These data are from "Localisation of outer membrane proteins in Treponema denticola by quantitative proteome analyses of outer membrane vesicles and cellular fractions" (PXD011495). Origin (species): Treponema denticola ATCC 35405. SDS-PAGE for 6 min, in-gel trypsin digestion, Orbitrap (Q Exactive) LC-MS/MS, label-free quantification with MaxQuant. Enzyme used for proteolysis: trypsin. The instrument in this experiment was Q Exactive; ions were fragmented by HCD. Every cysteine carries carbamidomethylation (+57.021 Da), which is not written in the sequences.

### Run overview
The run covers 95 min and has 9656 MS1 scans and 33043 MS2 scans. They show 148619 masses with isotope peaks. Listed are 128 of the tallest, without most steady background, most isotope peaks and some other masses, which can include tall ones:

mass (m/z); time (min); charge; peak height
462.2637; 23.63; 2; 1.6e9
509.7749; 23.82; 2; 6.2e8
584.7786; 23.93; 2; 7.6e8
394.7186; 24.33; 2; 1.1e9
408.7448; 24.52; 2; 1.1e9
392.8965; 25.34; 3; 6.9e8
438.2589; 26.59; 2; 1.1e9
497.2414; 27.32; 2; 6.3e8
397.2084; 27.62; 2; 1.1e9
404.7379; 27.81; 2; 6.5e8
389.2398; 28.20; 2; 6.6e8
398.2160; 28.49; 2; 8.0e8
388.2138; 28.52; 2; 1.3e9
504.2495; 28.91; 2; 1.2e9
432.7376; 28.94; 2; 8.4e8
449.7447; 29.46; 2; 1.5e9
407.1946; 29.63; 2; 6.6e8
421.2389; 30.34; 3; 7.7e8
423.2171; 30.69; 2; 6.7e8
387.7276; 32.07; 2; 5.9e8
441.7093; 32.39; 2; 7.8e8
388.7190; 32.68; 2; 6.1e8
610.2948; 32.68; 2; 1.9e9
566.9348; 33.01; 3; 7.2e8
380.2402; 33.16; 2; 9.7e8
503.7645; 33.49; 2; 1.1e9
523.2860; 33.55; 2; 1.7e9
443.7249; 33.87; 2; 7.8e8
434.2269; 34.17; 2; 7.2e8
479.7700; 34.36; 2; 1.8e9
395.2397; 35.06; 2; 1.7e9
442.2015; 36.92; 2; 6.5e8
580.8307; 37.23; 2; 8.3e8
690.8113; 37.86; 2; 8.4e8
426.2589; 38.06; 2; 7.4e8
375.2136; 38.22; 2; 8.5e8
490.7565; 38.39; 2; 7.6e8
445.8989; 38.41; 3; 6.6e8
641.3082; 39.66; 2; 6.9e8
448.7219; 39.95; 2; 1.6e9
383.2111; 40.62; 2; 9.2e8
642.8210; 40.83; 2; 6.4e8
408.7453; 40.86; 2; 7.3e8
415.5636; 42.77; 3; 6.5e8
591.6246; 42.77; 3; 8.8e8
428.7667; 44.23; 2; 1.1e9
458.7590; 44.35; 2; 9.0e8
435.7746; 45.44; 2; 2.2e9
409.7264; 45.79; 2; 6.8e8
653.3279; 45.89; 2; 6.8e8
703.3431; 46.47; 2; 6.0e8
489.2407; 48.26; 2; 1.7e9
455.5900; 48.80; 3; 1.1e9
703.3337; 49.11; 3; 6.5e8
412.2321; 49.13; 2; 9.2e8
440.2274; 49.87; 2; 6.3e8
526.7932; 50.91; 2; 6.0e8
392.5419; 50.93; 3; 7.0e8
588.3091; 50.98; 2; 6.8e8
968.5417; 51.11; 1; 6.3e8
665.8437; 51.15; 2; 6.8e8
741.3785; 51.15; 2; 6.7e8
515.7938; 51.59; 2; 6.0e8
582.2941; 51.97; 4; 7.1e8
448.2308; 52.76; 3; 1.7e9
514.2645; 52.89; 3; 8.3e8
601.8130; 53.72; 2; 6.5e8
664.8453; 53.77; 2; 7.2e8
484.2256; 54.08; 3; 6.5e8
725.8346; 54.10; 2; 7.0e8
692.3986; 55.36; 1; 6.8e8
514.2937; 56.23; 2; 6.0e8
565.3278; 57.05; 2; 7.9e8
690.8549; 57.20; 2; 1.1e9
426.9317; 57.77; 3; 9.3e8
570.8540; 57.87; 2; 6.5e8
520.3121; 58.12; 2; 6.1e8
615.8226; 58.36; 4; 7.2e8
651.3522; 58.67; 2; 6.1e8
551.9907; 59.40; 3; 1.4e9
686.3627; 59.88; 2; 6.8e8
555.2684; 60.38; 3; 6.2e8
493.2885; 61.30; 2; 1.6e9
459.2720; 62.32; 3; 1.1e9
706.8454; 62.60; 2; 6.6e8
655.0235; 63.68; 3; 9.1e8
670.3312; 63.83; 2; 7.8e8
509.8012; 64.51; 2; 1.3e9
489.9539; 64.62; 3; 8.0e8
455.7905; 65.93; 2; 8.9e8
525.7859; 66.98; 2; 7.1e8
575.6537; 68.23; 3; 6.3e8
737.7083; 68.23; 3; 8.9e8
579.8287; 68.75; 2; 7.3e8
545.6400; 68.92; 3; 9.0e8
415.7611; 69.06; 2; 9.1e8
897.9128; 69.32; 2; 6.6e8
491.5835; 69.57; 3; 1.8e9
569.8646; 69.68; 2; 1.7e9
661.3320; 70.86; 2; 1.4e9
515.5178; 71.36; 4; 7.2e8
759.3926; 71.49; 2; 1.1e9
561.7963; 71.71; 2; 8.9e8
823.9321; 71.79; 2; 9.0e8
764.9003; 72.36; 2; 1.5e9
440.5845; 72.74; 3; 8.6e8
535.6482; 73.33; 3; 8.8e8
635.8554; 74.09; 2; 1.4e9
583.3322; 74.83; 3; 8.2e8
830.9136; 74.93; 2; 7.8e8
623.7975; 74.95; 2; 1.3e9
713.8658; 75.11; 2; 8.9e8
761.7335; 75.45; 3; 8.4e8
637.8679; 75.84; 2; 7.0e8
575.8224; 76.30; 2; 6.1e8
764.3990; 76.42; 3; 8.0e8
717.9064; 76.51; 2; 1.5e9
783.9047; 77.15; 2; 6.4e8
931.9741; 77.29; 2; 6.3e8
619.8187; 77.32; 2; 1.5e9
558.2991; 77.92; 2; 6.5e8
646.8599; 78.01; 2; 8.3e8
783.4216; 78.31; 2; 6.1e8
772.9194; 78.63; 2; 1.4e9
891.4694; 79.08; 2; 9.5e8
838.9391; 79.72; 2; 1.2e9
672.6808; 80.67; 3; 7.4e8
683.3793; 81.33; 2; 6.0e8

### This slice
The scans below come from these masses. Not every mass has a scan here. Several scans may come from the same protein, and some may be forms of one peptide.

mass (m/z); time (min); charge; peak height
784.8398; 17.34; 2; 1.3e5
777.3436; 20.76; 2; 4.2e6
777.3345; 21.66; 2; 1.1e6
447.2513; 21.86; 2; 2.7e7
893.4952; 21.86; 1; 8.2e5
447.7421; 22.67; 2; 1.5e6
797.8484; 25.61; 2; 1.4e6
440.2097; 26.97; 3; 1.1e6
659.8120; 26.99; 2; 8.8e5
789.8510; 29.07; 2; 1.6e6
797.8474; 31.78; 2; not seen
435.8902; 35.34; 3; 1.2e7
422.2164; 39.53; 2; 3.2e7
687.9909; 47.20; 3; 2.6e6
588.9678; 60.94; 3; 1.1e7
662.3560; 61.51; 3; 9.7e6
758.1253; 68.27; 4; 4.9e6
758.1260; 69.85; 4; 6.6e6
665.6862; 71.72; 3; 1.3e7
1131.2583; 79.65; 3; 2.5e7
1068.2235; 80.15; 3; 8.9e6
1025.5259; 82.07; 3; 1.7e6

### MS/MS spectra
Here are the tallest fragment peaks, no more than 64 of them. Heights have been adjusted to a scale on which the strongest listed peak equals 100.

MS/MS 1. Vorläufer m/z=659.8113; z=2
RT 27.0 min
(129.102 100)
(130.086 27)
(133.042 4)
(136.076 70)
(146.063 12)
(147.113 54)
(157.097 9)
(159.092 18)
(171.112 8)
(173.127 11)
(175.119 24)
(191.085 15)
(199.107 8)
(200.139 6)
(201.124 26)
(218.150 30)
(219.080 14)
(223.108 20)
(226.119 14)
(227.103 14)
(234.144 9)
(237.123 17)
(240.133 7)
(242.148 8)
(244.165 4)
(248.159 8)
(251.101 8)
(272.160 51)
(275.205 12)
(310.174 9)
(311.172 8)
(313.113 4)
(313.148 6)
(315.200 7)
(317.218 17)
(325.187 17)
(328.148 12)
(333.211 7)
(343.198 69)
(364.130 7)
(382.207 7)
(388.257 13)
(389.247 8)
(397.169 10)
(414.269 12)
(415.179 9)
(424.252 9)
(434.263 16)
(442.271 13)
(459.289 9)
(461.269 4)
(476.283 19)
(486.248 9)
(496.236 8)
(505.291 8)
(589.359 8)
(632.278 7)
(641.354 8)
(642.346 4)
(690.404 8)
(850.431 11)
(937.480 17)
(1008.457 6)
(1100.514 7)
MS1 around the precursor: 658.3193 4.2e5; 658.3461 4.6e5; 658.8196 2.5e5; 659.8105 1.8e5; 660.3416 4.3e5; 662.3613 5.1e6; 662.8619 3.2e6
Possible sequences:
1. MSYSCTISNKK, 99%
Source protein: Protease complex-associated polypeptide (prcA, F7ITJ4)
Assignments:
(129.102 100) = y1-H2O
(130.086 27) = y1-NH3
(133.042 4) = imm C(cam)
(136.076 70) = imm Y
(146.063 12) = unassigned
(147.113 54) = y1
(157.097 9) = unassigned
(159.092 18) = unassigned
(171.112 8) = unassigned
(173.127 11) = unassigned
(175.119 24) = unassigned
(191.085 15) = a2
(199.107 8) = unassigned
(200.139 6) = unassigned
(201.124 26) = unassigned
(218.150 30) = unassigned
(219.080 14) = b2
(223.108 20) = unassigned
(226.119 14) = unassigned
(227.103 14) = unassigned
(234.144 9) = unassigned
(237.123 17) = unassigned
(240.133 7) = unassigned
(242.148 8) = unassigned
(244.165 4) = unassigned
(248.159 8) = unassigned
(251.101 8) = unassigned
(272.160 51) = unassigned
(275.205 12) = y2
(310.174 9) = unassigned
(311.172 8) = unassigned
(313.113 4) = unassigned
(313.148 6) = unassigned
(315.200 7) = unassigned
(317.218 17) = unassigned
(325.187 17) = unassigned
(328.148 12) = unassigned
(333.211 7) = unassigned
(343.198 69) = unassigned
(364.130 7) = b3-H2O
(382.207 7) = unassigned
(388.257 13) = unassigned
(389.247 8) = y3
(397.169 10) = unassigned
(414.269 12) = unassigned
(415.179 9) = unassigned
(424.252 9) = unassigned
(434.263 16) = unassigned
(442.271 13) = unassigned
(459.289 9) = unassigned
(461.269 4) = unassigned
(476.283 19) = y4
(486.248 9) = unassigned
(496.236 8) = unassigned
(505.291 8) = unassigned
(589.359 8) = y5
(632.278 7) = unassigned
(641.354 8) = unassigned
(642.346 4) = unassigned
(690.404 8) = y6
(850.431 11) = y7
(937.480 17) = y8
(1008.457 6) = unassigned
(1100.514 7) = y9

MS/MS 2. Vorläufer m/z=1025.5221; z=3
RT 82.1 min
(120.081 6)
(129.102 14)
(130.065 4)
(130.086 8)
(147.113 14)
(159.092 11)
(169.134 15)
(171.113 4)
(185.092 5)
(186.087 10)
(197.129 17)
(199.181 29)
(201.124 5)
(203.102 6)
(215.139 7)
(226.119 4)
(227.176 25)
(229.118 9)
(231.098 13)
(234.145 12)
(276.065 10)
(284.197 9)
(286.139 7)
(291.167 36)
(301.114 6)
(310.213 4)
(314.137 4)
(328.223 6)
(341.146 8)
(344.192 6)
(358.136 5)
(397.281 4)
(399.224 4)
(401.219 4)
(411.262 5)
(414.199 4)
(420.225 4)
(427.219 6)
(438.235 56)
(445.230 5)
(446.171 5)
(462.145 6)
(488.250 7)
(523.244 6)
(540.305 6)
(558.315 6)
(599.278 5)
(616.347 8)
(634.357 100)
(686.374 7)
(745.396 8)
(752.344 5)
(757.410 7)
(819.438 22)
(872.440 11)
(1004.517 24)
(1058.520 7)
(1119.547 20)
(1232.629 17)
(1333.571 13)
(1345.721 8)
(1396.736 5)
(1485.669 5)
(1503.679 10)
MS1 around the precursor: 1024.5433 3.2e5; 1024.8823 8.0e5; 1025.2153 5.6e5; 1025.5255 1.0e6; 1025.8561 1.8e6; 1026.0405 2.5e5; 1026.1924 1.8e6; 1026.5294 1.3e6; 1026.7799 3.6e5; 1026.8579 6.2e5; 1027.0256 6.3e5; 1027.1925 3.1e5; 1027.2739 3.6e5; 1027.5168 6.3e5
Possible sequences:
1. LLTTEQADWCDLGLLILDGQGQPVFGSK, 99%
Source protein: Protease complex-associated polypeptide (prcA, F7ITJ4)
Assignments:
(120.081 6) = imm F
(129.102 14) = y1-H2O
(130.065 4) = unassigned
(130.086 8) = y1-NH3
(147.113 14) = y1
(159.092 11) = imm W
(169.134 15) = internal-PV-CO
(171.113 4) = internal-LG
(185.092 5) = internal-TT-H2O
(186.087 10) = internal-GQ
(197.129 17) = internal-PV
(199.181 29) = a2
(201.124 5) = internal-DL-CO
(203.102 6) = internal-TT
(215.139 7) = internal-LT
(226.119 4) = internal-QP
(227.176 25) = b2
(229.118 9) = internal-DL
(231.098 13) = internal-TE
(234.145 12) = y2
(276.065 10) = internal-CD
(284.197 9) = internal-LGL
(286.139 7) = internal-DLG
(291.167 36) = y3
(301.114 6) = internal-DGQ
(310.213 4) = b3-H2O
(314.137 4) = unassigned
(328.223 6) = b3
(341.146 8) = unassigned
(344.192 6) = unassigned
(358.136 5) = internal-DGQG
(397.281 4) = internal-LGLL
(399.224 4) = internal-DLGL
(401.219 4) = y8-H2O++
(411.262 5) = b4-H2O
(414.199 4) = internal-LDGQ
(420.225 4) = y4-H2O
(427.219 6) = unassigned
(438.235 56) = y4
(445.230 5) = internal-LTTE
(446.171 5) = internal-CDLG
(462.145 6) = internal-DWC
(488.250 7) = internal-PVFGS
(523.244 6) = unassigned
(540.305 6) = b5-H2O
(558.315 6) = b5
(599.278 5) = unassigned
(616.347 8) = y6-H2O
(634.357 100) = y6
(686.374 7) = b6
(745.396 8) = y7-NH3
(752.344 5) = unassigned
(757.410 7) = b7
(819.438 22) = y8
(872.440 11) = b8
(1004.517 24) = y10
(1058.520 7) = b9
(1119.547 20) = y11
(1232.629 17) = y12
(1333.571 13) = b11
(1345.721 8) = y13
(1396.736 5) = unassigned
(1485.669 5) = b13-H2O
(1503.679 10) = b13

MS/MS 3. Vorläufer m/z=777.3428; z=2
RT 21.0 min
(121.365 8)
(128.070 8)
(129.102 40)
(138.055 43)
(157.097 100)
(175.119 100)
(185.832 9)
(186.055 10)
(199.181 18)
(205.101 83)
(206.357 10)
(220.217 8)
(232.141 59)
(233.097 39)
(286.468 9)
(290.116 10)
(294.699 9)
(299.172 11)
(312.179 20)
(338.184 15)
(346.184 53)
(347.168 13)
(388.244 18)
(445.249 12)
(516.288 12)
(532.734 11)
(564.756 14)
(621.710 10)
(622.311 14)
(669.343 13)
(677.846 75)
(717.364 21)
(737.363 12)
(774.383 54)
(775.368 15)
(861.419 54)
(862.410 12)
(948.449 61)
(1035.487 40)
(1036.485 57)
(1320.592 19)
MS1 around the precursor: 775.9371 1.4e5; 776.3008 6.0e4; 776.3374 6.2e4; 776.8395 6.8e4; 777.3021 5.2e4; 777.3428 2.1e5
Possible sequences:
1. TMGNNSSSGSNAVNGR via the M+1 peak, 99%
Source protein: Protease complex-associated polypeptide (prcA, F7ITJ4)
Assignments:
(121.365 8) = unassigned
(128.070 8) = unassigned
(129.102 40) = unassigned
(138.055 43) = unassigned
(157.097 100) = unassigned
(175.119 100) = y1
(185.832 9) = unassigned
(186.055 10) = unassigned
(199.181 18) = unassigned
(205.101 83) = a2
(206.357 10) = unassigned
(220.217 8) = unassigned
(232.141 59) = y2
(233.097 39) = b2
(286.468 9) = unassigned
(290.116 10) = b3
(294.699 9) = unassigned
(299.172 11) = unassigned
(312.179 20) = unassigned
(338.184 15) = unassigned
(346.184 53) = y3
(347.168 13) = unassigned
(388.244 18) = unassigned
(445.249 12) = y4
(516.288 12) = y5
(532.734 11) = unassigned
(564.756 14) = unassigned
(621.710 10) = unassigned
(622.311 14) = unassigned
(669.343 13) = unassigned
(677.846 75) = unassigned
(717.364 21) = y7
(737.363 12) = unassigned
(774.383 54) = y8
(775.368 15) = unassigned
(861.419 54) = y9
(862.410 12) = unassigned
(948.449 61) = y10
(1035.487 40) = y11
(1036.485 57) = y11 isotope
(1320.592 19) = y14

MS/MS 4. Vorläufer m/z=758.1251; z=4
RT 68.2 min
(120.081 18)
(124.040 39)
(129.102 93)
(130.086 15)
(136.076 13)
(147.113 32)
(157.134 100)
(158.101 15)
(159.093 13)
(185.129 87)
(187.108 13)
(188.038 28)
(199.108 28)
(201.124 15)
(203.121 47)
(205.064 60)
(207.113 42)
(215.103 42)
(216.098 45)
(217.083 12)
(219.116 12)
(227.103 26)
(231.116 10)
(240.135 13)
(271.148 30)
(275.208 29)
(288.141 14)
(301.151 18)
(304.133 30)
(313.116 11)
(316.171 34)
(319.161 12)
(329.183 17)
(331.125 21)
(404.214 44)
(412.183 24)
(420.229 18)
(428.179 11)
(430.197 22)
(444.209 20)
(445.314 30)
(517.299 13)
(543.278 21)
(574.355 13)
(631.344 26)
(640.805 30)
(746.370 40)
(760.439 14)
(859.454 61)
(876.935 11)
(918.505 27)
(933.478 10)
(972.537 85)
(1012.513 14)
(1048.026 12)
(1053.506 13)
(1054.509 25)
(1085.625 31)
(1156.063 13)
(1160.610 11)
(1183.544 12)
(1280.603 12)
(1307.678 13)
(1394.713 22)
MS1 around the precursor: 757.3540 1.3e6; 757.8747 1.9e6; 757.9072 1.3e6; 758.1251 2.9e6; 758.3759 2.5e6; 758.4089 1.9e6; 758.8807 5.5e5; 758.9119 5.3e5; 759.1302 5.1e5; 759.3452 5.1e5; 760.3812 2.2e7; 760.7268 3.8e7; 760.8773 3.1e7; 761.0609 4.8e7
Possible sequences:
1. ALMVGM(ox)VTDAGTIDDKSFNQGTWEGIKK via the M+1 peak, 95%
Source protein: Membrane lipoprotein TmpC, putative (TDE_1950, Q73LB5)
Assignments:
(120.081 18) = imm F
(124.040 39) = unassigned
(129.102 93) = y1-H2O
(130.086 15) = y1-NH3
(136.076 13) = unassigned
(147.113 32) = y1
(157.134 100) = a2
(158.101 15) = unassigned
(159.093 13) = imm W
(185.129 87) = b2
(187.108 13) = unassigned
(188.038 28) = unassigned
(199.108 28) = unassigned
(201.124 15) = unassigned
(203.121 47) = unassigned
(205.064 60) = unassigned
(207.113 42) = unassigned
(215.103 42) = unassigned
(216.098 45) = unassigned
(217.083 12) = unassigned
(219.116 12) = unassigned
(227.103 26) = unassigned
(231.116 10) = unassigned
(240.135 13) = unassigned
(271.148 30) = unassigned
(275.208 29) = y2
(288.141 14) = internal-MVG
(301.151 18) = unassigned
(304.133 30) = internal-VGM(ox)
(313.116 11) = unassigned
(316.171 34) = b3
(319.161 12) = unassigned
(329.183 17) = unassigned
(331.125 21) = unassigned
(404.214 44) = unassigned
(412.183 24) = unassigned
(420.229 18) = unassigned
(428.179 11) = unassigned
(430.197 22) = unassigned
(444.209 20) = unassigned
(445.314 30) = y4
(517.299 13) = unassigned
(543.278 21) = unassigned
(574.355 13) = y5
(631.344 26) = unassigned
(640.805 30) = unassigned
(746.370 40) = unassigned
(760.439 14) = y6
(859.454 61) = unassigned
(876.935 11) = y15++
(918.505 27) = y8
(933.478 10) = y16++
(972.537 85) = unassigned
(1012.513 14) = y18++
(1048.026 12) = y19++
(1053.506 13) = unassigned
(1054.509 25) = unassigned
(1085.625 31) = unassigned
(1156.063 13) = y21++
(1160.610 11) = y10
(1183.544 12) = unassigned
(1280.603 12) = unassigned
(1307.678 13) = y11
(1394.713 22) = y12

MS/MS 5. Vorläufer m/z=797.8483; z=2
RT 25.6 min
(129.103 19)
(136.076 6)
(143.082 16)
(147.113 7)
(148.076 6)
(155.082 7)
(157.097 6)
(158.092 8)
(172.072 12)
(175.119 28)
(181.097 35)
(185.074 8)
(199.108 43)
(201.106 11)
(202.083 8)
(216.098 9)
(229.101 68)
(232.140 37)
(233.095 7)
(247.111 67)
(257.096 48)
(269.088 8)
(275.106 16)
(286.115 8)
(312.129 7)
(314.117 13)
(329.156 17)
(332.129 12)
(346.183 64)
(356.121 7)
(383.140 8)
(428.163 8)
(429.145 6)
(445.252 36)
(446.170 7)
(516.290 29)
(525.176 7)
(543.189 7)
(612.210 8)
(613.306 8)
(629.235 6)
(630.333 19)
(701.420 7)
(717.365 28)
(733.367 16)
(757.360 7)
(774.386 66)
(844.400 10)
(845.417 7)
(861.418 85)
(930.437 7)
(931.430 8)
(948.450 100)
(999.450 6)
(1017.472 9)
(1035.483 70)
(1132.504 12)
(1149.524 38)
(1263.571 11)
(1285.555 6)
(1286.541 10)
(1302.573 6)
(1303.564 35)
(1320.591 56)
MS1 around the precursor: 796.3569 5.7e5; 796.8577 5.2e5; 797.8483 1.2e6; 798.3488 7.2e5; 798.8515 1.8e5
Possible sequences: not identified

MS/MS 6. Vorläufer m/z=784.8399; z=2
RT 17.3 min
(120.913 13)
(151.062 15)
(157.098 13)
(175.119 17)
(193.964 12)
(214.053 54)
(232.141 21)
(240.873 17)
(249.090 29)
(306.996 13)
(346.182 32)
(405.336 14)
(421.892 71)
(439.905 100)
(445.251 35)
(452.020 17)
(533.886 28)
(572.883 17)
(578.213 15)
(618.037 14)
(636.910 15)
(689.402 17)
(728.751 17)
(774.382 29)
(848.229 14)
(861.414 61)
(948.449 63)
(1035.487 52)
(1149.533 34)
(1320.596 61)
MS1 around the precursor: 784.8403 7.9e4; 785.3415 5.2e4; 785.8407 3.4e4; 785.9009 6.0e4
Possible sequences:
1. TM(ox)GNNSSSGSNAVNGR, 99%
Source protein: Protease complex-associated polypeptide (prcA, F7ITJ4)
Assignments:
(120.913 13) = unassigned
(151.062 15) = unassigned
(157.098 13) = unassigned
(175.119 17) = y1
(193.964 12) = unassigned
(214.053 54) = unassigned
(232.141 21) = y2
(240.873 17) = unassigned
(249.090 29) = b2
(306.996 13) = unassigned
(346.182 32) = y3
(405.336 14) = unassigned
(421.892 71) = unassigned
(439.905 100) = unassigned
(445.251 35) = y4
(452.020 17) = unassigned
(533.886 28) = unassigned
(572.883 17) = unassigned
(578.213 15) = unassigned
(618.037 14) = unassigned
(636.910 15) = unassigned
(689.402 17) = unassigned
(728.751 17) = unassigned
(774.382 29) = y8
(848.229 14) = unassigned
(861.414 61) = y9
(948.449 63) = y10
(1035.487 52) = y11
(1149.533 34) = y12
(1320.596 61) = y14

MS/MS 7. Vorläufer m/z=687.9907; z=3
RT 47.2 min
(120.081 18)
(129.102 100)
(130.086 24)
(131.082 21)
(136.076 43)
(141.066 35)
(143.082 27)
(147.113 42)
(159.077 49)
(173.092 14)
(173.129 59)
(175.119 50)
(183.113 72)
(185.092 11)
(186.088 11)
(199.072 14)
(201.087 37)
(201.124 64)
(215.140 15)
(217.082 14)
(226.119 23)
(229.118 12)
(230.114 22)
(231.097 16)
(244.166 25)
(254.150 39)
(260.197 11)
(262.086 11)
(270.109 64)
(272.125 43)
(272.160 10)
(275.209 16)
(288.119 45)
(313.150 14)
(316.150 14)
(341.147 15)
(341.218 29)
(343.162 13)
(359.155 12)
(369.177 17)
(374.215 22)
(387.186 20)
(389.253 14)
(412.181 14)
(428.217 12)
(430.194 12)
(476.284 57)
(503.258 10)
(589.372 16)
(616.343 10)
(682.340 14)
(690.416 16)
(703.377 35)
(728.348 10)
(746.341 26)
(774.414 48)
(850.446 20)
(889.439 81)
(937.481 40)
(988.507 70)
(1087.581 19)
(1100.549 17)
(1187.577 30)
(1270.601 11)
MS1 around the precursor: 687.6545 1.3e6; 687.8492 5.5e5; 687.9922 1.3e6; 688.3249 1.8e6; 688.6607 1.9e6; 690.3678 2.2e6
Against scan 1, the neutral mass is about 743.34 Da heavier. Shared peaks include scan 1's y1, y2, y3, y4, y5, y6, y7 and y8.
Possible sequences:
1. ISAAEAANM(ox)SYSCTISNKK, 99%
Source protein: Protease complex-associated polypeptide (prcA, F7ITJ4)
Assignments:
(120.081 18) = unassigned
(129.102 100) = y1-H2O
(130.086 24) = y1-NH3
(131.082 21) = unassigned
(136.076 43) = imm Y
(141.066 35) = unassigned
(143.082 27) = unassigned
(147.113 42) = y1
(159.077 49) = unassigned
(173.092 14) = unassigned
(173.129 59) = a2
(175.119 50) = unassigned
(183.113 72) = b2-H2O
(185.092 11) = unassigned
(186.088 11) = unassigned
(199.072 14) = unassigned
(201.087 37) = unassigned
(201.124 64) = b2
(215.140 15) = unassigned
(217.082 14) = unassigned
(226.119 23) = unassigned
(229.118 12) = unassigned
(230.114 22) = internal-SAA
(231.097 16) = unassigned
(244.166 25) = a3
(254.150 39) = b3-H2O
(260.197 11) = unassigned
(262.086 11) = unassigned
(270.109 64) = unassigned
(272.125 43) = internal-AAE
(272.160 10) = b3
(275.209 16) = y2
(288.119 45) = unassigned
(313.150 14) = unassigned
(316.150 14) = unassigned
(341.147 15) = unassigned
(341.218 29) = unassigned
(343.162 13) = internal-AAEA
(359.155 12) = internal-SAAE
(369.177 17) = unassigned
(374.215 22) = unassigned
(387.186 20) = unassigned
(389.253 14) = y3
(412.181 14) = unassigned
(428.217 12) = unassigned
(430.194 12) = unassigned
(476.284 57) = y4
(503.258 10) = unassigned
(589.372 16) = y5
(616.343 10) = unassigned
(682.340 14) = unassigned
(690.416 16) = y6
(703.377 35) = unassigned
(728.348 10) = unassigned
(746.341 26) = unassigned
(774.414 48) = unassigned
(850.446 20) = y7
(889.439 81) = unassigned
(937.481 40) = y8
(988.507 70) = unassigned
(1087.581 19) = unassigned
(1100.549 17) = y9
(1187.577 30) = y10
(1270.601 11) = unassigned

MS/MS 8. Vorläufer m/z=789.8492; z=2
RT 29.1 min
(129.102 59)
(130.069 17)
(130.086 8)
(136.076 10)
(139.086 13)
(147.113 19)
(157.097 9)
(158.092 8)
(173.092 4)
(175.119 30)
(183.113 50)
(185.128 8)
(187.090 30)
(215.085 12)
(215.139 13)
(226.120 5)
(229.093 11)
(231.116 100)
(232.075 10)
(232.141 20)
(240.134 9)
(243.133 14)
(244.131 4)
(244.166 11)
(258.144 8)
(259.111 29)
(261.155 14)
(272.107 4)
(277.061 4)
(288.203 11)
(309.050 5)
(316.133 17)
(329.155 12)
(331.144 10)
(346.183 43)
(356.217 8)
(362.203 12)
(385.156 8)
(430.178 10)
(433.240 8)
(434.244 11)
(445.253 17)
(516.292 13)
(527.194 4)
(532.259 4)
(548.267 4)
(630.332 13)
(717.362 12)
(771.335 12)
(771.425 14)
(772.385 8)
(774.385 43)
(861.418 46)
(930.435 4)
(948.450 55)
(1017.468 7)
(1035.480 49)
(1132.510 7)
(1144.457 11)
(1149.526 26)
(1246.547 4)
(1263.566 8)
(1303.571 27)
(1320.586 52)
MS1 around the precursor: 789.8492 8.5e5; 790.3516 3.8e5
Against scan 6, the neutral mass is about 10.02 Da heavier. Shared peaks include that scan's y3, y4, y8, y9, y10, y11, y12 and y14. Shifted by that mass: that scan's b2 to 259.111.
Possible sequences:
1. (+26)-TMGNNSSSGSNAVNGR, 60%
Source protein: Protease complex-associated polypeptide (prcA, F7ITJ4), if the peptide is right
Assignments:
(129.102 59) = unassigned
(130.069 17) = unassigned
(130.086 8) = unassigned
(136.076 10) = unassigned
(139.086 13) = unassigned
(147.113 19) = unassigned
(157.097 9) = unassigned
(158.092 8) = y1-NH3
(173.092 4) = unassigned
(175.119 30) = y1
(183.113 50) = unassigned
(185.128 8) = unassigned
(187.090 30) = unassigned
(215.085 12) = unassigned
(215.139 13) = unassigned
(226.120 5) = unassigned
(229.093 11) = internal-NN
(231.116 100) = a2
(232.075 10) = unassigned
(232.141 20) = y2
(240.134 9) = unassigned
(243.133 14) = unassigned
(244.131 4) = unassigned
(244.166 11) = unassigned
(258.144 8) = unassigned
(259.111 29) = b2
(261.155 14) = unassigned
(272.107 4) = unassigned
(277.061 4) = unassigned
(288.203 11) = unassigned
(309.050 5) = unassigned
(316.133 17) = b3
(329.155 12) = y3-NH3
(331.144 10) = unassigned
(346.183 43) = y3
(356.217 8) = unassigned
(362.203 12) = unassigned
(385.156 8) = unassigned
(430.178 10) = b4
(433.240 8) = unassigned
(434.244 11) = unassigned
(445.253 17) = y4
(516.292 13) = y5
(527.194 4) = b5-NH3
(532.259 4) = unassigned
(548.267 4) = unassigned
(630.332 13) = y6
(717.362 12) = y7
(771.335 12) = unassigned
(771.425 14) = unassigned
(772.385 8) = unassigned
(774.385 43) = y8
(861.418 46) = y9
(930.435 4) = y10-H2O
(948.450 55) = y10
(1017.468 7) = y11-H2O
(1035.480 49) = y11
(1132.510 7) = y12-NH3
(1144.457 11) = unassigned
(1149.526 26) = y12
(1246.547 4) = y13-NH3
(1263.566 8) = y13
(1303.571 27) = y14-NH3
(1320.586 52) = y14

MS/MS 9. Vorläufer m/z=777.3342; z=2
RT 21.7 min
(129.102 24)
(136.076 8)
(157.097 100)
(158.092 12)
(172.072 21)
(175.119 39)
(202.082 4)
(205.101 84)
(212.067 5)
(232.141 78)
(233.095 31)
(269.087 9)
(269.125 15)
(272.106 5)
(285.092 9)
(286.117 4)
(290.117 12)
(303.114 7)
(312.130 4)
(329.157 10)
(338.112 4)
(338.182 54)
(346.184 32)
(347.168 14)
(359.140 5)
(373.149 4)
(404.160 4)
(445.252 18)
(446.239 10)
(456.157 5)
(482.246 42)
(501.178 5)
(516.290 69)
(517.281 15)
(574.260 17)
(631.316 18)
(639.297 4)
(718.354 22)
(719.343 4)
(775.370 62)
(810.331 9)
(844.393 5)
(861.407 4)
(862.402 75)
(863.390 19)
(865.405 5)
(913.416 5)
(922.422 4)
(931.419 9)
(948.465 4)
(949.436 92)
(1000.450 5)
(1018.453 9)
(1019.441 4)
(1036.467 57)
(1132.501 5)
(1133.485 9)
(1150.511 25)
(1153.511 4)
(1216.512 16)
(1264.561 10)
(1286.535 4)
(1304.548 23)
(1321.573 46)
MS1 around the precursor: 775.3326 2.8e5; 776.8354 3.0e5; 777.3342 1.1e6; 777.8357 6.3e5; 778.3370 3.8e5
Relative to scan 6, the neutral mass is about 15.01 Da lighter. Shared peaks include that scan's y1, y2, y3 and y4.
Possible sequences:
1. TMGNNSSSGSN(deam)AVNGR, 75%
2. TMGNNSSSGSNAVN(deam)GR, 20%
The site of the modification is ambiguous.
Source protein: Protease complex-associated polypeptide (prcA, F7ITJ4)
Assignments (top candidate):
(129.102 24) = unassigned
(136.076 8) = unassigned
(157.097 100) = unassigned
(158.092 12) = y1-NH3
(172.072 21) = internal-GN
(175.119 39) = y1
(202.082 4) = internal-NS
(205.101 84) = a2
(212.067 5) = unassigned
(232.141 78) = y2
(233.095 31) = b2
(269.087 9) = unassigned
(269.125 15) = unassigned
(272.106 5) = b3-H2O
(285.092 9) = unassigned
(286.117 4) = internal-GNN
(290.117 12) = b3
(303.114 7) = internal-MGN
(312.130 4) = unassigned
(329.157 10) = y3-NH3
(338.112 4) = unassigned
(338.182 54) = unassigned
(346.184 32) = y3
(347.168 14) = unassigned
(359.140 5) = unassigned
(373.149 4) = internal-GNNS
(404.160 4) = b4
(445.252 18) = y4
(446.239 10) = unassigned
(456.157 5) = unassigned
(482.246 42) = unassigned
(501.178 5) = b5-NH3
(516.290 69) = y5
(517.281 15) = unassigned
(574.260 17) = unassigned
(631.316 18) = y6
(639.297 4) = unassigned
(718.354 22) = y7
(719.343 4) = unassigned
(775.370 62) = y8
(810.331 9) = unassigned
(844.393 5) = y9-H2O
(861.407 4) = unassigned
(862.402 75) = y9
(863.390 19) = unassigned
(865.405 5) = unassigned
(913.416 5) = unassigned
(922.422 4) = unassigned
(931.419 9) = y10-H2O
(948.465 4) = unassigned
(949.436 92) = y10
(1000.450 5) = unassigned
(1018.453 9) = y11-H2O
(1019.441 4) = y11-NH3
(1036.467 57) = y11
(1132.501 5) = y12-H2O
(1133.485 9) = y12-NH3
(1150.511 25) = y12
(1153.511 4) = unassigned
(1216.512 16) = unassigned
(1264.561 10) = y13
(1286.535 4) = unassigned
(1304.548 23) = y14-NH3
(1321.573 46) = y14

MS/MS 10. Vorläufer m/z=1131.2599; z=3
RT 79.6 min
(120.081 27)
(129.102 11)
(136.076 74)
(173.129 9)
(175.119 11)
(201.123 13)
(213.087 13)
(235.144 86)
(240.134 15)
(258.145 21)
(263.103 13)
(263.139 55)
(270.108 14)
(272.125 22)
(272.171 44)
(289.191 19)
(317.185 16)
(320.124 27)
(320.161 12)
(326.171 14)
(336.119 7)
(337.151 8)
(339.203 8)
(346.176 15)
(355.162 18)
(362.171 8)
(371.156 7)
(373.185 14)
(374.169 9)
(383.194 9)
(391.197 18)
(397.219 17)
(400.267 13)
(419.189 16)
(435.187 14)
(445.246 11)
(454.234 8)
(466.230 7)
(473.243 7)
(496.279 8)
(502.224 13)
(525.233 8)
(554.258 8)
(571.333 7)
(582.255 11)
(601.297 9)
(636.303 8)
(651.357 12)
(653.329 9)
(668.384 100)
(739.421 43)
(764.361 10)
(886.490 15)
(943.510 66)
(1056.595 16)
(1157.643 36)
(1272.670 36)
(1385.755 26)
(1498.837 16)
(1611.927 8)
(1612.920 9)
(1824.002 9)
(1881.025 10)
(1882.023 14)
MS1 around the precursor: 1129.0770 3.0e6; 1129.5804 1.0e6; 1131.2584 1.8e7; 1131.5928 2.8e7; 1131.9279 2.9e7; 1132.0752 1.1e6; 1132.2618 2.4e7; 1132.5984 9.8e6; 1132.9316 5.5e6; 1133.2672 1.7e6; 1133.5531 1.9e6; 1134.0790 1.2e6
Possible sequences:
1. YVFDGVTVGIGGGSTTGPDLLIDTIGFAPGNKPR, 99%
Source protein: Protease complex-associated polypeptide (prcA, F7ITJ4)
Assignments:
(120.081 27) = imm F
(129.102 11) = unassigned
(136.076 74) = imm Y
(173.129 9) = internal-VT-CO
(175.119 11) = y1
(201.123 13) = internal-VT
(213.087 13) = internal-PD
(235.144 86) = a2
(240.134 15) = internal-GVT-H2O
(258.145 21) = internal-GVT
(263.103 13) = internal-FD
(263.139 55) = b2
(270.108 14) = internal-GPD
(272.125 22) = internal-DGV
(272.171 44) = y2
(289.191 19) = unassigned
(317.185 16) = unassigned
(320.124 27) = internal-FDG
(320.161 12) = unassigned
(326.171 14) = internal-PDL
(336.119 7) = unassigned
(337.151 8) = unassigned
(339.203 8) = unassigned
(346.176 15) = unassigned
(355.162 18) = unassigned
(362.171 8) = internal-VFD
(371.156 7) = internal-TGPD
(373.185 14) = internal-GFAP
(374.169 9) = unassigned
(383.194 9) = internal-GPDL
(391.197 18) = unassigned
(397.219 17) = internal-PGNK
(400.267 13) = y3
(419.189 16) = internal-VFDG
(435.187 14) = unassigned
(445.246 11) = unassigned
(454.234 8) = unassigned
(466.230 7) = unassigned
(473.243 7) = unassigned
(496.279 8) = unassigned
(502.224 13) = unassigned
(525.233 8) = b4
(554.258 8) = a5
(571.333 7) = y5
(582.255 11) = b5
(601.297 9) = unassigned
(636.303 8) = unassigned
(651.357 12) = y6-NH3
(653.329 9) = unassigned
(668.384 100) = y6
(739.421 43) = y7
(764.361 10) = b7-H2O
(886.490 15) = y8
(943.510 66) = y9
(1056.595 16) = y10
(1157.643 36) = y11
(1272.670 36) = y12
(1385.755 26) = y13
(1498.837 16) = y14
(1611.927 8) = y15
(1612.920 9) = y15 isotope
(1824.002 9) = y17
(1881.025 10) = y18
(1882.023 14) = y18 isotope

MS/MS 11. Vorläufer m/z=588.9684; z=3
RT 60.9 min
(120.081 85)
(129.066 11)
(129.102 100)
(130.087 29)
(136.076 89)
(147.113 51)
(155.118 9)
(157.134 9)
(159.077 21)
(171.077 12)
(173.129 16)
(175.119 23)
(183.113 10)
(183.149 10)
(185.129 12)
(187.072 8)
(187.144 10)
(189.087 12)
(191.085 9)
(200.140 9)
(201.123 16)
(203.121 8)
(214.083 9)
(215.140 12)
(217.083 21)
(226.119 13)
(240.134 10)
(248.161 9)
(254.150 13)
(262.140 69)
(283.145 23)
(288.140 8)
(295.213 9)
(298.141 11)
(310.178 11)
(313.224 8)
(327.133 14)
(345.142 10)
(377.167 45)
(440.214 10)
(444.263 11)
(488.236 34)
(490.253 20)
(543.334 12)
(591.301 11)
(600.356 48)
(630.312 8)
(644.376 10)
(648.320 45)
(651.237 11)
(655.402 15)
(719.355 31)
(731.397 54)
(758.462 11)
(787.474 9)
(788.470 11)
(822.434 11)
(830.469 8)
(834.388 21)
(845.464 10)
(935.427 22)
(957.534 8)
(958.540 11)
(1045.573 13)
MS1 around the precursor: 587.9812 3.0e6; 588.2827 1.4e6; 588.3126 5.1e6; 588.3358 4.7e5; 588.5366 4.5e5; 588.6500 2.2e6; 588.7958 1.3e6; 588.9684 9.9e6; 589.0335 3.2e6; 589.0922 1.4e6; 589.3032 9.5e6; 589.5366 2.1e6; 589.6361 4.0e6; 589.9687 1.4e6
Possible sequences:
1. KALMVGMVTDAGTIDDK, 99%
Source protein: Membrane lipoprotein TmpC, putative (TDE_1950, Q73LB5)
Assignments:
(120.081 85) = unassigned
(129.066 11) = internal-AG
(129.102 100) = y1-H2O
(130.087 29) = y1-NH3
(136.076 89) = unassigned
(147.113 51) = y1
(155.118 9) = unassigned
(157.134 9) = internal-AL-CO
(159.077 21) = internal-GT
(171.077 12) = unassigned
(173.129 16) = internal-VT-CO
(175.119 23) = unassigned
(183.113 10) = b2-NH3
(183.149 10) = unassigned
(185.129 12) = internal-AL
(187.072 8) = internal-DA
(187.144 10) = internal-TI-CO
(189.087 12) = y3++
(191.085 9) = unassigned
(200.140 9) = b2
(201.123 16) = internal-VT
(203.121 8) = unassigned
(214.083 9) = unassigned
(215.140 12) = internal-TI
(217.083 21) = internal-TD
(226.119 13) = unassigned
(240.134 10) = unassigned
(248.161 9) = unassigned
(254.150 13) = unassigned
(262.140 69) = y2
(283.145 23) = unassigned
(288.140 8) = internal-MVG
(295.213 9) = b3-H2O
(298.141 11) = unassigned
(310.178 11) = unassigned
(313.224 8) = b3
(327.133 14) = unassigned
(345.142 10) = internal-TDAG
(377.167 45) = y3
(440.214 10) = unassigned
(444.263 11) = b4
(488.236 34) = unassigned
(490.253 20) = y4
(543.334 12) = b5
(591.301 11) = y5
(600.356 48) = b6
(630.312 8) = y6-H2O
(644.376 10) = unassigned
(648.320 45) = y6
(651.237 11) = unassigned
(655.402 15) = unassigned
(719.355 31) = y7
(731.397 54) = b7
(758.462 11) = unassigned
(787.474 9) = unassigned
(788.470 11) = unassigned
(822.434 11) = unassigned
(830.469 8) = b8
(834.388 21) = y8
(845.464 10) = unassigned
(935.427 22) = y9
(957.534 8) = unassigned
(958.540 11) = unassigned
(1045.573 13) = unassigned

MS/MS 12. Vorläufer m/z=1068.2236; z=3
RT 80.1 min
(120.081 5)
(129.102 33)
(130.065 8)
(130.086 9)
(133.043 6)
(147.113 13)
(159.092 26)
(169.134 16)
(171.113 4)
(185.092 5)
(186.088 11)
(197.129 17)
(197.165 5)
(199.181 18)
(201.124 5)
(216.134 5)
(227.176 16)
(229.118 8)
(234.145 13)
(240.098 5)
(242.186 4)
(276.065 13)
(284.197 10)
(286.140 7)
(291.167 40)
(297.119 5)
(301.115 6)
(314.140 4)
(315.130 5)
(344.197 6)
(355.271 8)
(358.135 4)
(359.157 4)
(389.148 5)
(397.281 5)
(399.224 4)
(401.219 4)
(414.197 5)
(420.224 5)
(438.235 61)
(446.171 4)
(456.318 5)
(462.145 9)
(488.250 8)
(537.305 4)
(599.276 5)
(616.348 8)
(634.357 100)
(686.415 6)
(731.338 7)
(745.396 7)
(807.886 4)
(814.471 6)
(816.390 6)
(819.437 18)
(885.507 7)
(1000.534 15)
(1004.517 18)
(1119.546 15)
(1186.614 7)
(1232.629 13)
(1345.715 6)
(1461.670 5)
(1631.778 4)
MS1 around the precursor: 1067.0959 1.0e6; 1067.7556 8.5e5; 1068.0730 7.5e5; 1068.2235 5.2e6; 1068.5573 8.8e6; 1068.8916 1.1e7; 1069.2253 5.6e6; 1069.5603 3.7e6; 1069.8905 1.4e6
Against scan 2, this peptide measures about 128.10 Da heavier. Recurring here: that scan's y3, y4, y6, y8, y10, y11, y12 and y13. Moved by the same mass: that scan's b2 to 355.271 (b3 here), b3 to 456.318 (b4 here), b5 to 686.415 (b6 here), b6 to 814.471 (b7 here), b7 to 885.507 (b8 here).
Possible sequences:
1. KLLTTEQADWCDLGLLILDGQGQPVFGSK, 99%
Source protein: Protease complex-associated polypeptide (prcA, F7ITJ4)
Assignments:
(120.081 5) = imm F
(129.102 33) = y1-H2O
(130.065 8) = unassigned
(130.086 9) = y1-NH3
(133.043 6) = imm C(cam)
(147.113 13) = y1
(159.092 26) = imm W
(169.134 16) = b3-H2O++
(171.113 4) = internal-LG
(185.092 5) = unassigned
(186.088 11) = internal-GQ
(197.129 17) = internal-PV
(197.165 5) = unassigned
(199.181 18) = internal-LL-CO
(201.124 5) = internal-DL-CO
(216.134 5) = y2-H2O
(227.176 16) = internal-LL
(229.118 8) = internal-DL
(234.145 13) = y2
(240.098 5) = unassigned
(242.186 4) = b2
(276.065 13) = internal-CD
(284.197 10) = internal-LGL
(286.140 7) = internal-DLG
(291.167 40) = y3
(297.119 5) = unassigned
(301.115 6) = internal-DGQ
(314.140 4) = unassigned
(315.130 5) = internal-QAD
(344.197 6) = internal-PVF
(355.271 8) = b3
(358.135 4) = internal-DGQG
(359.157 4) = internal-TEQ
(389.148 5) = internal-CDL
(397.281 5) = internal-LGLL
(399.224 4) = b7-NH3++
(401.219 4) = y8-H2O++
(414.197 5) = internal-LDGQ
(420.224 5) = y4-H2O
(438.235 61) = y4
(446.171 4) = internal-CDLG
(456.318 5) = b4
(462.145 9) = internal-DWC
(488.250 8) = internal-PVFGS
(537.305 4) = y5
(599.276 5) = unassigned
(616.348 8) = y6-H2O
(634.357 100) = y6
(686.415 6) = b6
(731.338 7) = b12++
(745.396 7) = y7-NH3
(807.886 4) = unassigned
(814.471 6) = b7
(816.390 6) = b14++
(819.437 18) = y8
(885.507 7) = b8
(1000.534 15) = b9
(1004.517 18) = y10
(1119.546 15) = y11
(1186.614 7) = b10
(1232.629 13) = y12
(1345.715 6) = y13
(1461.670 5) = b12
(1631.778 4) = b14

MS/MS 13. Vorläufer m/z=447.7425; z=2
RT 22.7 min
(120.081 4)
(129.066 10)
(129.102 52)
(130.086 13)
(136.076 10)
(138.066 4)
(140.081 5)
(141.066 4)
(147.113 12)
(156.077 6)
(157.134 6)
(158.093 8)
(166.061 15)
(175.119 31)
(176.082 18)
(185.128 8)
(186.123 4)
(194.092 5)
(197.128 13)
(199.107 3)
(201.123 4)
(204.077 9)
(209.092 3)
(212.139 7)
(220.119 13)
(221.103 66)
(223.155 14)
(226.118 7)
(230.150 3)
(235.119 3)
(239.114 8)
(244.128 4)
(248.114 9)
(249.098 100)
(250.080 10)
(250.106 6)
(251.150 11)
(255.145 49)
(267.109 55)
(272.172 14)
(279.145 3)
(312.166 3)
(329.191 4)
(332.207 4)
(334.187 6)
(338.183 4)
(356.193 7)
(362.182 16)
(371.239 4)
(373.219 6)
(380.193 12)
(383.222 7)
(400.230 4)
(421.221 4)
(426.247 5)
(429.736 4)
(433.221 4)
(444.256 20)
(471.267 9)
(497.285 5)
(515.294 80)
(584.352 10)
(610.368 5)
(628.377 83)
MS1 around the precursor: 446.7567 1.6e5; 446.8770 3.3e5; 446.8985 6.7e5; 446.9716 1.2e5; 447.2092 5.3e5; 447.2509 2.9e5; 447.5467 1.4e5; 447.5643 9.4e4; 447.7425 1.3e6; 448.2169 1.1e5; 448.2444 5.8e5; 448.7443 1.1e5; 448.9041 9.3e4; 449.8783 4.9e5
Possible sequences:
1. Q(deam)HLAATPR, 99%
Source protein: Protease complex-associated polypeptide (prcA, F7ITJ4)
Assignments:
(120.081 4) = unassigned
(129.066 10) = unassigned
(129.102 52) = unassigned
(130.086 13) = unassigned
(136.076 10) = unassigned
(138.066 4) = unassigned
(140.081 5) = unassigned
(141.066 4) = unassigned
(147.113 12) = unassigned
(156.077 6) = unassigned
(157.134 6) = internal-LA-CO
(158.093 8) = y1-NH3
(166.061 15) = unassigned
(175.119 31) = y1
(176.082 18) = unassigned
(185.128 8) = internal-LA
(186.123 4) = unassigned
(194.092 5) = unassigned
(197.128 13) = unassigned
(199.107 3) = internal-TP
(201.123 4) = unassigned
(204.077 9) = unassigned
(209.092 3) = unassigned
(212.139 7) = unassigned
(220.119 13) = unassigned
(221.103 66) = unassigned
(223.155 14) = internal-HL-CO
(226.118 7) = b4++
(230.150 3) = unassigned
(235.119 3) = unassigned
(239.114 8) = a2
(244.128 4) = internal-AAT
(248.114 9) = unassigned
(249.098 100) = b2-H2O
(250.080 10) = b2-NH3
(250.106 6) = unassigned
(251.150 11) = internal-HL
(255.145 49) = y2-NH3
(267.109 55) = b2
(272.172 14) = y2
(279.145 3) = unassigned
(312.166 3) = unassigned
(329.191 4) = unassigned
(332.207 4) = unassigned
(334.187 6) = unassigned
(338.183 4) = unassigned
(356.193 7) = y3-NH3
(362.182 16) = b3-H2O
(371.239 4) = unassigned
(373.219 6) = y3
(380.193 12) = b3
(383.222 7) = y7++
(400.230 4) = unassigned
(421.221 4) = unassigned
(426.247 5) = y4-H2O
(429.736 4) = unassigned
(433.221 4) = b4-H2O
(444.256 20) = y4
(471.267 9) = unassigned
(497.285 5) = y5-H2O
(515.294 80) = y5
(584.352 10) = unassigned
(610.368 5) = y6-H2O
(628.377 83) = y6

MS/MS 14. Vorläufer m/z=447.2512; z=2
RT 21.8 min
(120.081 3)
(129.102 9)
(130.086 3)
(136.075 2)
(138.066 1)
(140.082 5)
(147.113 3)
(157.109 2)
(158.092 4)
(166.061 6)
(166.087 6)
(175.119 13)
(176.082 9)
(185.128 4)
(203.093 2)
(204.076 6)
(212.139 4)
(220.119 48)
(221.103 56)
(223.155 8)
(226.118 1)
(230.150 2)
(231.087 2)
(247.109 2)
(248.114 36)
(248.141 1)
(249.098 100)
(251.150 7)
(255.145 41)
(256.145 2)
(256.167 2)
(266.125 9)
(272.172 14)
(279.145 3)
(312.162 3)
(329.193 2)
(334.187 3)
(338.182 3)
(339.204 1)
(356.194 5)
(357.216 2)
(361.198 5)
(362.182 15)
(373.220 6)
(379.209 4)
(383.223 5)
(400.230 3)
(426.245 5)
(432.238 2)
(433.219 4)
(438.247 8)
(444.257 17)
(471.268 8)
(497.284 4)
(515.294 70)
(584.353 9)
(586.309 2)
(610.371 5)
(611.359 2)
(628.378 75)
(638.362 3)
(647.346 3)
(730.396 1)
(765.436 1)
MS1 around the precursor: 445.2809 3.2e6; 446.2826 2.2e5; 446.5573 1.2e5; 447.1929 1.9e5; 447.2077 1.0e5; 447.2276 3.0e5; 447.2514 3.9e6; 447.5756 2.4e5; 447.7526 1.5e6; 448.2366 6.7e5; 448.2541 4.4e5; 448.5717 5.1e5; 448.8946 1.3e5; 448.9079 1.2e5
Compared with scan 13, the neutral mass is about 0.98 Da lighter. Recurring here: that scan's y1, y2, y3, y4, y5, y6 and y7++. Shifted by that mass: that scan's b2 to 266.125, b3 to 379.209.
Possible sequences:
1. QHLAATPR, 99%
Source protein: Protease complex-associated polypeptide (prcA, F7ITJ4)
Assignments:
(120.081 3) = unassigned
(129.102 9) = unassigned
(130.086 3) = unassigned
(136.075 2) = unassigned
(138.066 1) = unassigned
(140.082 5) = unassigned
(147.113 3) = unassigned
(157.109 2) = y1-H2O
(158.092 4) = y1-NH3
(166.061 6) = unassigned
(166.087 6) = unassigned
(175.119 13) = y1
(176.082 9) = unassigned
(185.128 4) = internal-LA
(203.093 2) = unassigned
(204.076 6) = unassigned
(212.139 4) = unassigned
(220.119 48) = unassigned
(221.103 56) = unassigned
(223.155 8) = internal-HL-CO
(226.118 1) = unassigned
(230.150 2) = unassigned
(231.087 2) = unassigned
(247.109 2) = unassigned
(248.114 36) = b2-H2O
(248.141 1) = unassigned
(249.098 100) = b2-NH3
(251.150 7) = internal-HL
(255.145 41) = y2-NH3
(256.145 2) = unassigned
(256.167 2) = internal-LAA
(266.125 9) = b2
(272.172 14) = y2
(279.145 3) = unassigned
(312.162 3) = unassigned
(329.193 2) = unassigned
(334.187 3) = unassigned
(338.182 3) = unassigned
(339.204 1) = unassigned
(356.194 5) = y3-NH3
(357.216 2) = internal-LAAT
(361.198 5) = b3-H2O
(362.182 15) = b3-NH3
(373.220 6) = y3
(379.209 4) = b3
(383.223 5) = y7++
(400.230 3) = unassigned
(426.245 5) = y4-H2O
(432.238 2) = b4-H2O
(433.219 4) = b4-NH3
(438.247 8) = precursor-H2O++
(444.257 17) = y4
(471.268 8) = unassigned
(497.284 4) = y5-H2O
(515.294 70) = y5
(584.353 9) = unassigned
(586.309 2) = unassigned
(610.371 5) = y6-H2O
(611.359 2) = unassigned
(628.378 75) = y6
(638.362 3) = unassigned
(647.346 3) = unassigned
(730.396 1) = unassigned
(765.436 1) = y7

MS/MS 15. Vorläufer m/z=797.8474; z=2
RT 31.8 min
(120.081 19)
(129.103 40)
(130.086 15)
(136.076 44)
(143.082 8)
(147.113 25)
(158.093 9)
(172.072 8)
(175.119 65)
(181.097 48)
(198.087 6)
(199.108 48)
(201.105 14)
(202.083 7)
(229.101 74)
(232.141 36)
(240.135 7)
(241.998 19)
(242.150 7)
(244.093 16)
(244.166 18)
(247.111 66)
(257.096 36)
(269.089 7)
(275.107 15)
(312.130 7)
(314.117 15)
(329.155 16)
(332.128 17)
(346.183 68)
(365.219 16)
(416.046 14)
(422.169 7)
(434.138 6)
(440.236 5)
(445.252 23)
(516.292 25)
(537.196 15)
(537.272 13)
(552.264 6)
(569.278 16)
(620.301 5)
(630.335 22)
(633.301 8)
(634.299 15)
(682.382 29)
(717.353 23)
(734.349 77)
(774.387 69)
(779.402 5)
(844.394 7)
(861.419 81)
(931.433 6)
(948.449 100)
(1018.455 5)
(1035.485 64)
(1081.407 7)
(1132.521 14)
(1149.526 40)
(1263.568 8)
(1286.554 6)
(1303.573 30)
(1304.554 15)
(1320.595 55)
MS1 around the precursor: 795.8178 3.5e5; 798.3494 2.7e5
Relative to scan 6, the neutral mass is about 26.02 Da heavier. The peaks in common include scan 6's y3, y4, y8, y9, y10, y11, y12 and y14. Moved by the same mass: scan 6's b2 to 275.107.
Possible sequences:
1. (+26)-TM(ox)GNNSSSGSNAVNGR, 85%
Source protein: Protease complex-associated polypeptide (prcA, F7ITJ4)
Assignments:
(120.081 19) = unassigned
(129.103 40) = unassigned
(130.086 15) = unassigned
(136.076 44) = unassigned
(143.082 8) = unassigned
(147.113 25) = unassigned
(158.093 9) = y1-NH3
(172.072 8) = internal-GN
(175.119 65) = y1
(181.097 48) = unassigned
(198.087 6) = unassigned
(199.108 48) = unassigned
(201.105 14) = unassigned
(202.083 7) = internal-NS
(229.101 74) = unassigned
(232.141 36) = y2
(240.135 7) = unassigned
(241.998 19) = unassigned
(242.150 7) = unassigned
(244.093 16) = unassigned
(244.166 18) = unassigned
(247.111 66) = a2
(257.096 36) = b2-H2O
(269.089 7) = unassigned
(275.107 15) = b2
(312.130 7) = unassigned
(314.117 15) = b3-H2O
(329.155 16) = y3-NH3
(332.128 17) = b3
(346.183 68) = y3
(365.219 16) = unassigned
(416.046 14) = unassigned
(422.169 7) = unassigned
(434.138 6) = unassigned
(440.236 5) = unassigned
(445.252 23) = y4
(516.292 25) = y5
(537.196 15) = unassigned
(537.272 13) = unassigned
(552.264 6) = unassigned
(569.278 16) = unassigned
(620.301 5) = unassigned
(630.335 22) = y6
(633.301 8) = unassigned
(634.299 15) = unassigned
(682.382 29) = unassigned
(717.353 23) = unassigned
(734.349 77) = unassigned
(774.387 69) = y8
(779.402 5) = unassigned
(844.394 7) = y9-NH3
(861.419 81) = y9
(931.433 6) = y10-NH3
(948.449 100) = y10
(1018.455 5) = y11-NH3
(1035.485 64) = y11
(1081.407 7) = unassigned
(1132.521 14) = unassigned
(1149.526 40) = y12
(1263.568 8) = y13
(1286.554 6) = unassigned
(1303.573 30) = y14-NH3
(1304.554 15) = unassigned
(1320.595 55) = y14

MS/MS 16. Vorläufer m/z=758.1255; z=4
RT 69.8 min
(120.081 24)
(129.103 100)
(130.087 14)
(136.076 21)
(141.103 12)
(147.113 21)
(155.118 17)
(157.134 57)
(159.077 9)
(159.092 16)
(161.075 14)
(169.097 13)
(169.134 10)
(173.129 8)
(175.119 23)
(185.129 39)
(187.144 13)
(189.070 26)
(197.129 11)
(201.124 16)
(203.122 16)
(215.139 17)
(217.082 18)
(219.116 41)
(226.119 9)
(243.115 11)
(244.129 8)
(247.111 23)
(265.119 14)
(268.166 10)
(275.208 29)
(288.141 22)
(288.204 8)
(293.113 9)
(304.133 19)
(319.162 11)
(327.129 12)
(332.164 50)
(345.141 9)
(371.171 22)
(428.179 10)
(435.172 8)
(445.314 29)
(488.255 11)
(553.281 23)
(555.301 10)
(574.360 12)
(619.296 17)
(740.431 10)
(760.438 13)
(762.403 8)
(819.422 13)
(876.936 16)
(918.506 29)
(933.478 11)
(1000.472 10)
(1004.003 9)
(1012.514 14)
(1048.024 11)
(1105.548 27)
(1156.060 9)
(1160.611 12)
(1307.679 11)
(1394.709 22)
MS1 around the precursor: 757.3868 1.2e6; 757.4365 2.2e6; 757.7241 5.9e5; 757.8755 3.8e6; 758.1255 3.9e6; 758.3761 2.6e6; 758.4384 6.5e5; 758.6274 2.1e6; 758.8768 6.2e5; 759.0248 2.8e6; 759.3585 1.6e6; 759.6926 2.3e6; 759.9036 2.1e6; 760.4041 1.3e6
Possible sequences:
1. ALM(ox)VGMVTDAGTIDDKSFNQGTWEGIKK via the M+1 peak, 99%
Source protein: Membrane lipoprotein TmpC, putative (TDE_1950, Q73LB5)
Assignments:
(120.081 24) = imm F
(129.103 100) = y1-H2O
(130.087 14) = y1-NH3
(136.076 21) = unassigned
(141.103 12) = unassigned
(147.113 21) = y1
(155.118 17) = unassigned
(157.134 57) = a2
(159.077 9) = internal-GT
(159.092 16) = imm W
(161.075 14) = internal-GM-CO
(169.097 13) = unassigned
(169.134 10) = unassigned
(173.129 8) = internal-VT-CO
(175.119 23) = unassigned
(185.129 39) = b2
(187.144 13) = internal-TI-CO
(189.070 26) = internal-GM
(197.129 11) = internal-TI-H2O
(201.124 16) = internal-VT
(203.122 16) = unassigned
(215.139 17) = internal-TI
(217.082 18) = internal-TD
(219.116 41) = internal-M(ox)V-CO
(226.119 9) = unassigned
(243.115 11) = unassigned
(244.129 8) = internal-DK
(247.111 23) = internal-M(ox)V
(265.119 14) = unassigned
(268.166 10) = b3-CH4SO
(275.208 29) = y2
(288.141 22) = internal-VGM
(288.204 8) = unassigned
(293.113 9) = unassigned
(304.133 19) = internal-M(ox)VG
(319.162 11) = unassigned
(327.129 12) = unassigned
(332.164 50) = b3
(345.141 9) = internal-TDAG
(371.171 22) = unassigned
(428.179 10) = unassigned
(435.172 8) = internal-M(ox)VGM
(445.314 29) = y4
(488.255 11) = b5
(553.281 23) = unassigned
(555.301 10) = b6-CH4SO
(574.360 12) = y5
(619.296 17) = b6
(740.431 10) = unassigned
(760.438 13) = y6
(762.403 8) = unassigned
(819.422 13) = unassigned
(876.936 16) = y15++
(918.506 29) = y8
(933.478 11) = y16++
(1000.472 10) = unassigned
(1004.003 9) = y18-NH3++
(1012.514 14) = y18++
(1048.024 11) = y19++
(1105.548 27) = y20++
(1156.060 9) = y21++
(1160.611 12) = y10
(1307.679 11) = y11
(1394.709 22) = y12

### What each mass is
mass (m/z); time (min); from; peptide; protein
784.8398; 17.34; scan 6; TM(ox)GNNSSSGSNAVNGR; prcA
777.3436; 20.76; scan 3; TMGNNSSSGSNAVNGR via the M+1 peak; prcA
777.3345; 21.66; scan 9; TMGNNSSSGSN(deam)AVNGR (site uncertain); prcA
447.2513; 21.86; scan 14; QHLAATPR; prcA
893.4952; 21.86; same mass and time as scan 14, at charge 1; QHLAATPR; prcA
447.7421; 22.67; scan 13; Q(deam)HLAATPR; prcA
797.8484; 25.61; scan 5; unassigned; -
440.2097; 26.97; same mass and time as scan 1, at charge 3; MSYSCTISNKK; prcA
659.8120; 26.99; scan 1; MSYSCTISNKK; prcA
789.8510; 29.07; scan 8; (+26)-TMGNNSSSGSNAVNGR (uncertain); prcA, if the peptide is right
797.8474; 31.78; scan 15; (+26)-TM(ox)GNNSSSGSNAVNGR; prcA
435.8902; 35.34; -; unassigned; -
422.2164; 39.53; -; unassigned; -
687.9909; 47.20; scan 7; ISAAEAANM(ox)SYSCTISNKK; prcA
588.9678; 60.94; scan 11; KALMVGMVTDAGTIDDK; Membrane lipoprotein TmpC, putative (Q73LB5)
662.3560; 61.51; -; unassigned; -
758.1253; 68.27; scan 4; ALMVGM(ox)VTDAGTIDDKSFNQGTWEGIKK via the M+1 peak; Membrane lipoprotein TmpC, putative (Q73LB5)
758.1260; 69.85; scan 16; ALM(ox)VGMVTDAGTIDDKSFNQGTWEGIKK via the M+1 peak; Membrane lipoprotein TmpC, putative (Q73LB5)
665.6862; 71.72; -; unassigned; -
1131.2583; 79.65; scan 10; YVFDGVTVGIGGGSTTGPDLLIDTIGFAPGNKPR; prcA
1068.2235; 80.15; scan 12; KLLTTEQADWCDLGLLILDGQGQPVFGSK; prcA
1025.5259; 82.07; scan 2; LLTTEQADWCDLGLLILDGQGQPVFGSK; prcA

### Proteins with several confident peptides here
- Scans 1, 2, 3, 6, 7, 9, 10, 12, 13, 14 and 15: 7 peptides of Protease complex-associated polypeptide (prcA, F7ITJ4). These scans cover residues 436-482, 485-518, 524-531 and 618-633 of its 639 residues. Scan 8 may belong here too.
- Scans 4, 11 and 16: 2 peptides of Membrane lipoprotein TmpC, putative (TDE_1950, Q73LB5). These scans cover residues 28-56 of its 357 residues.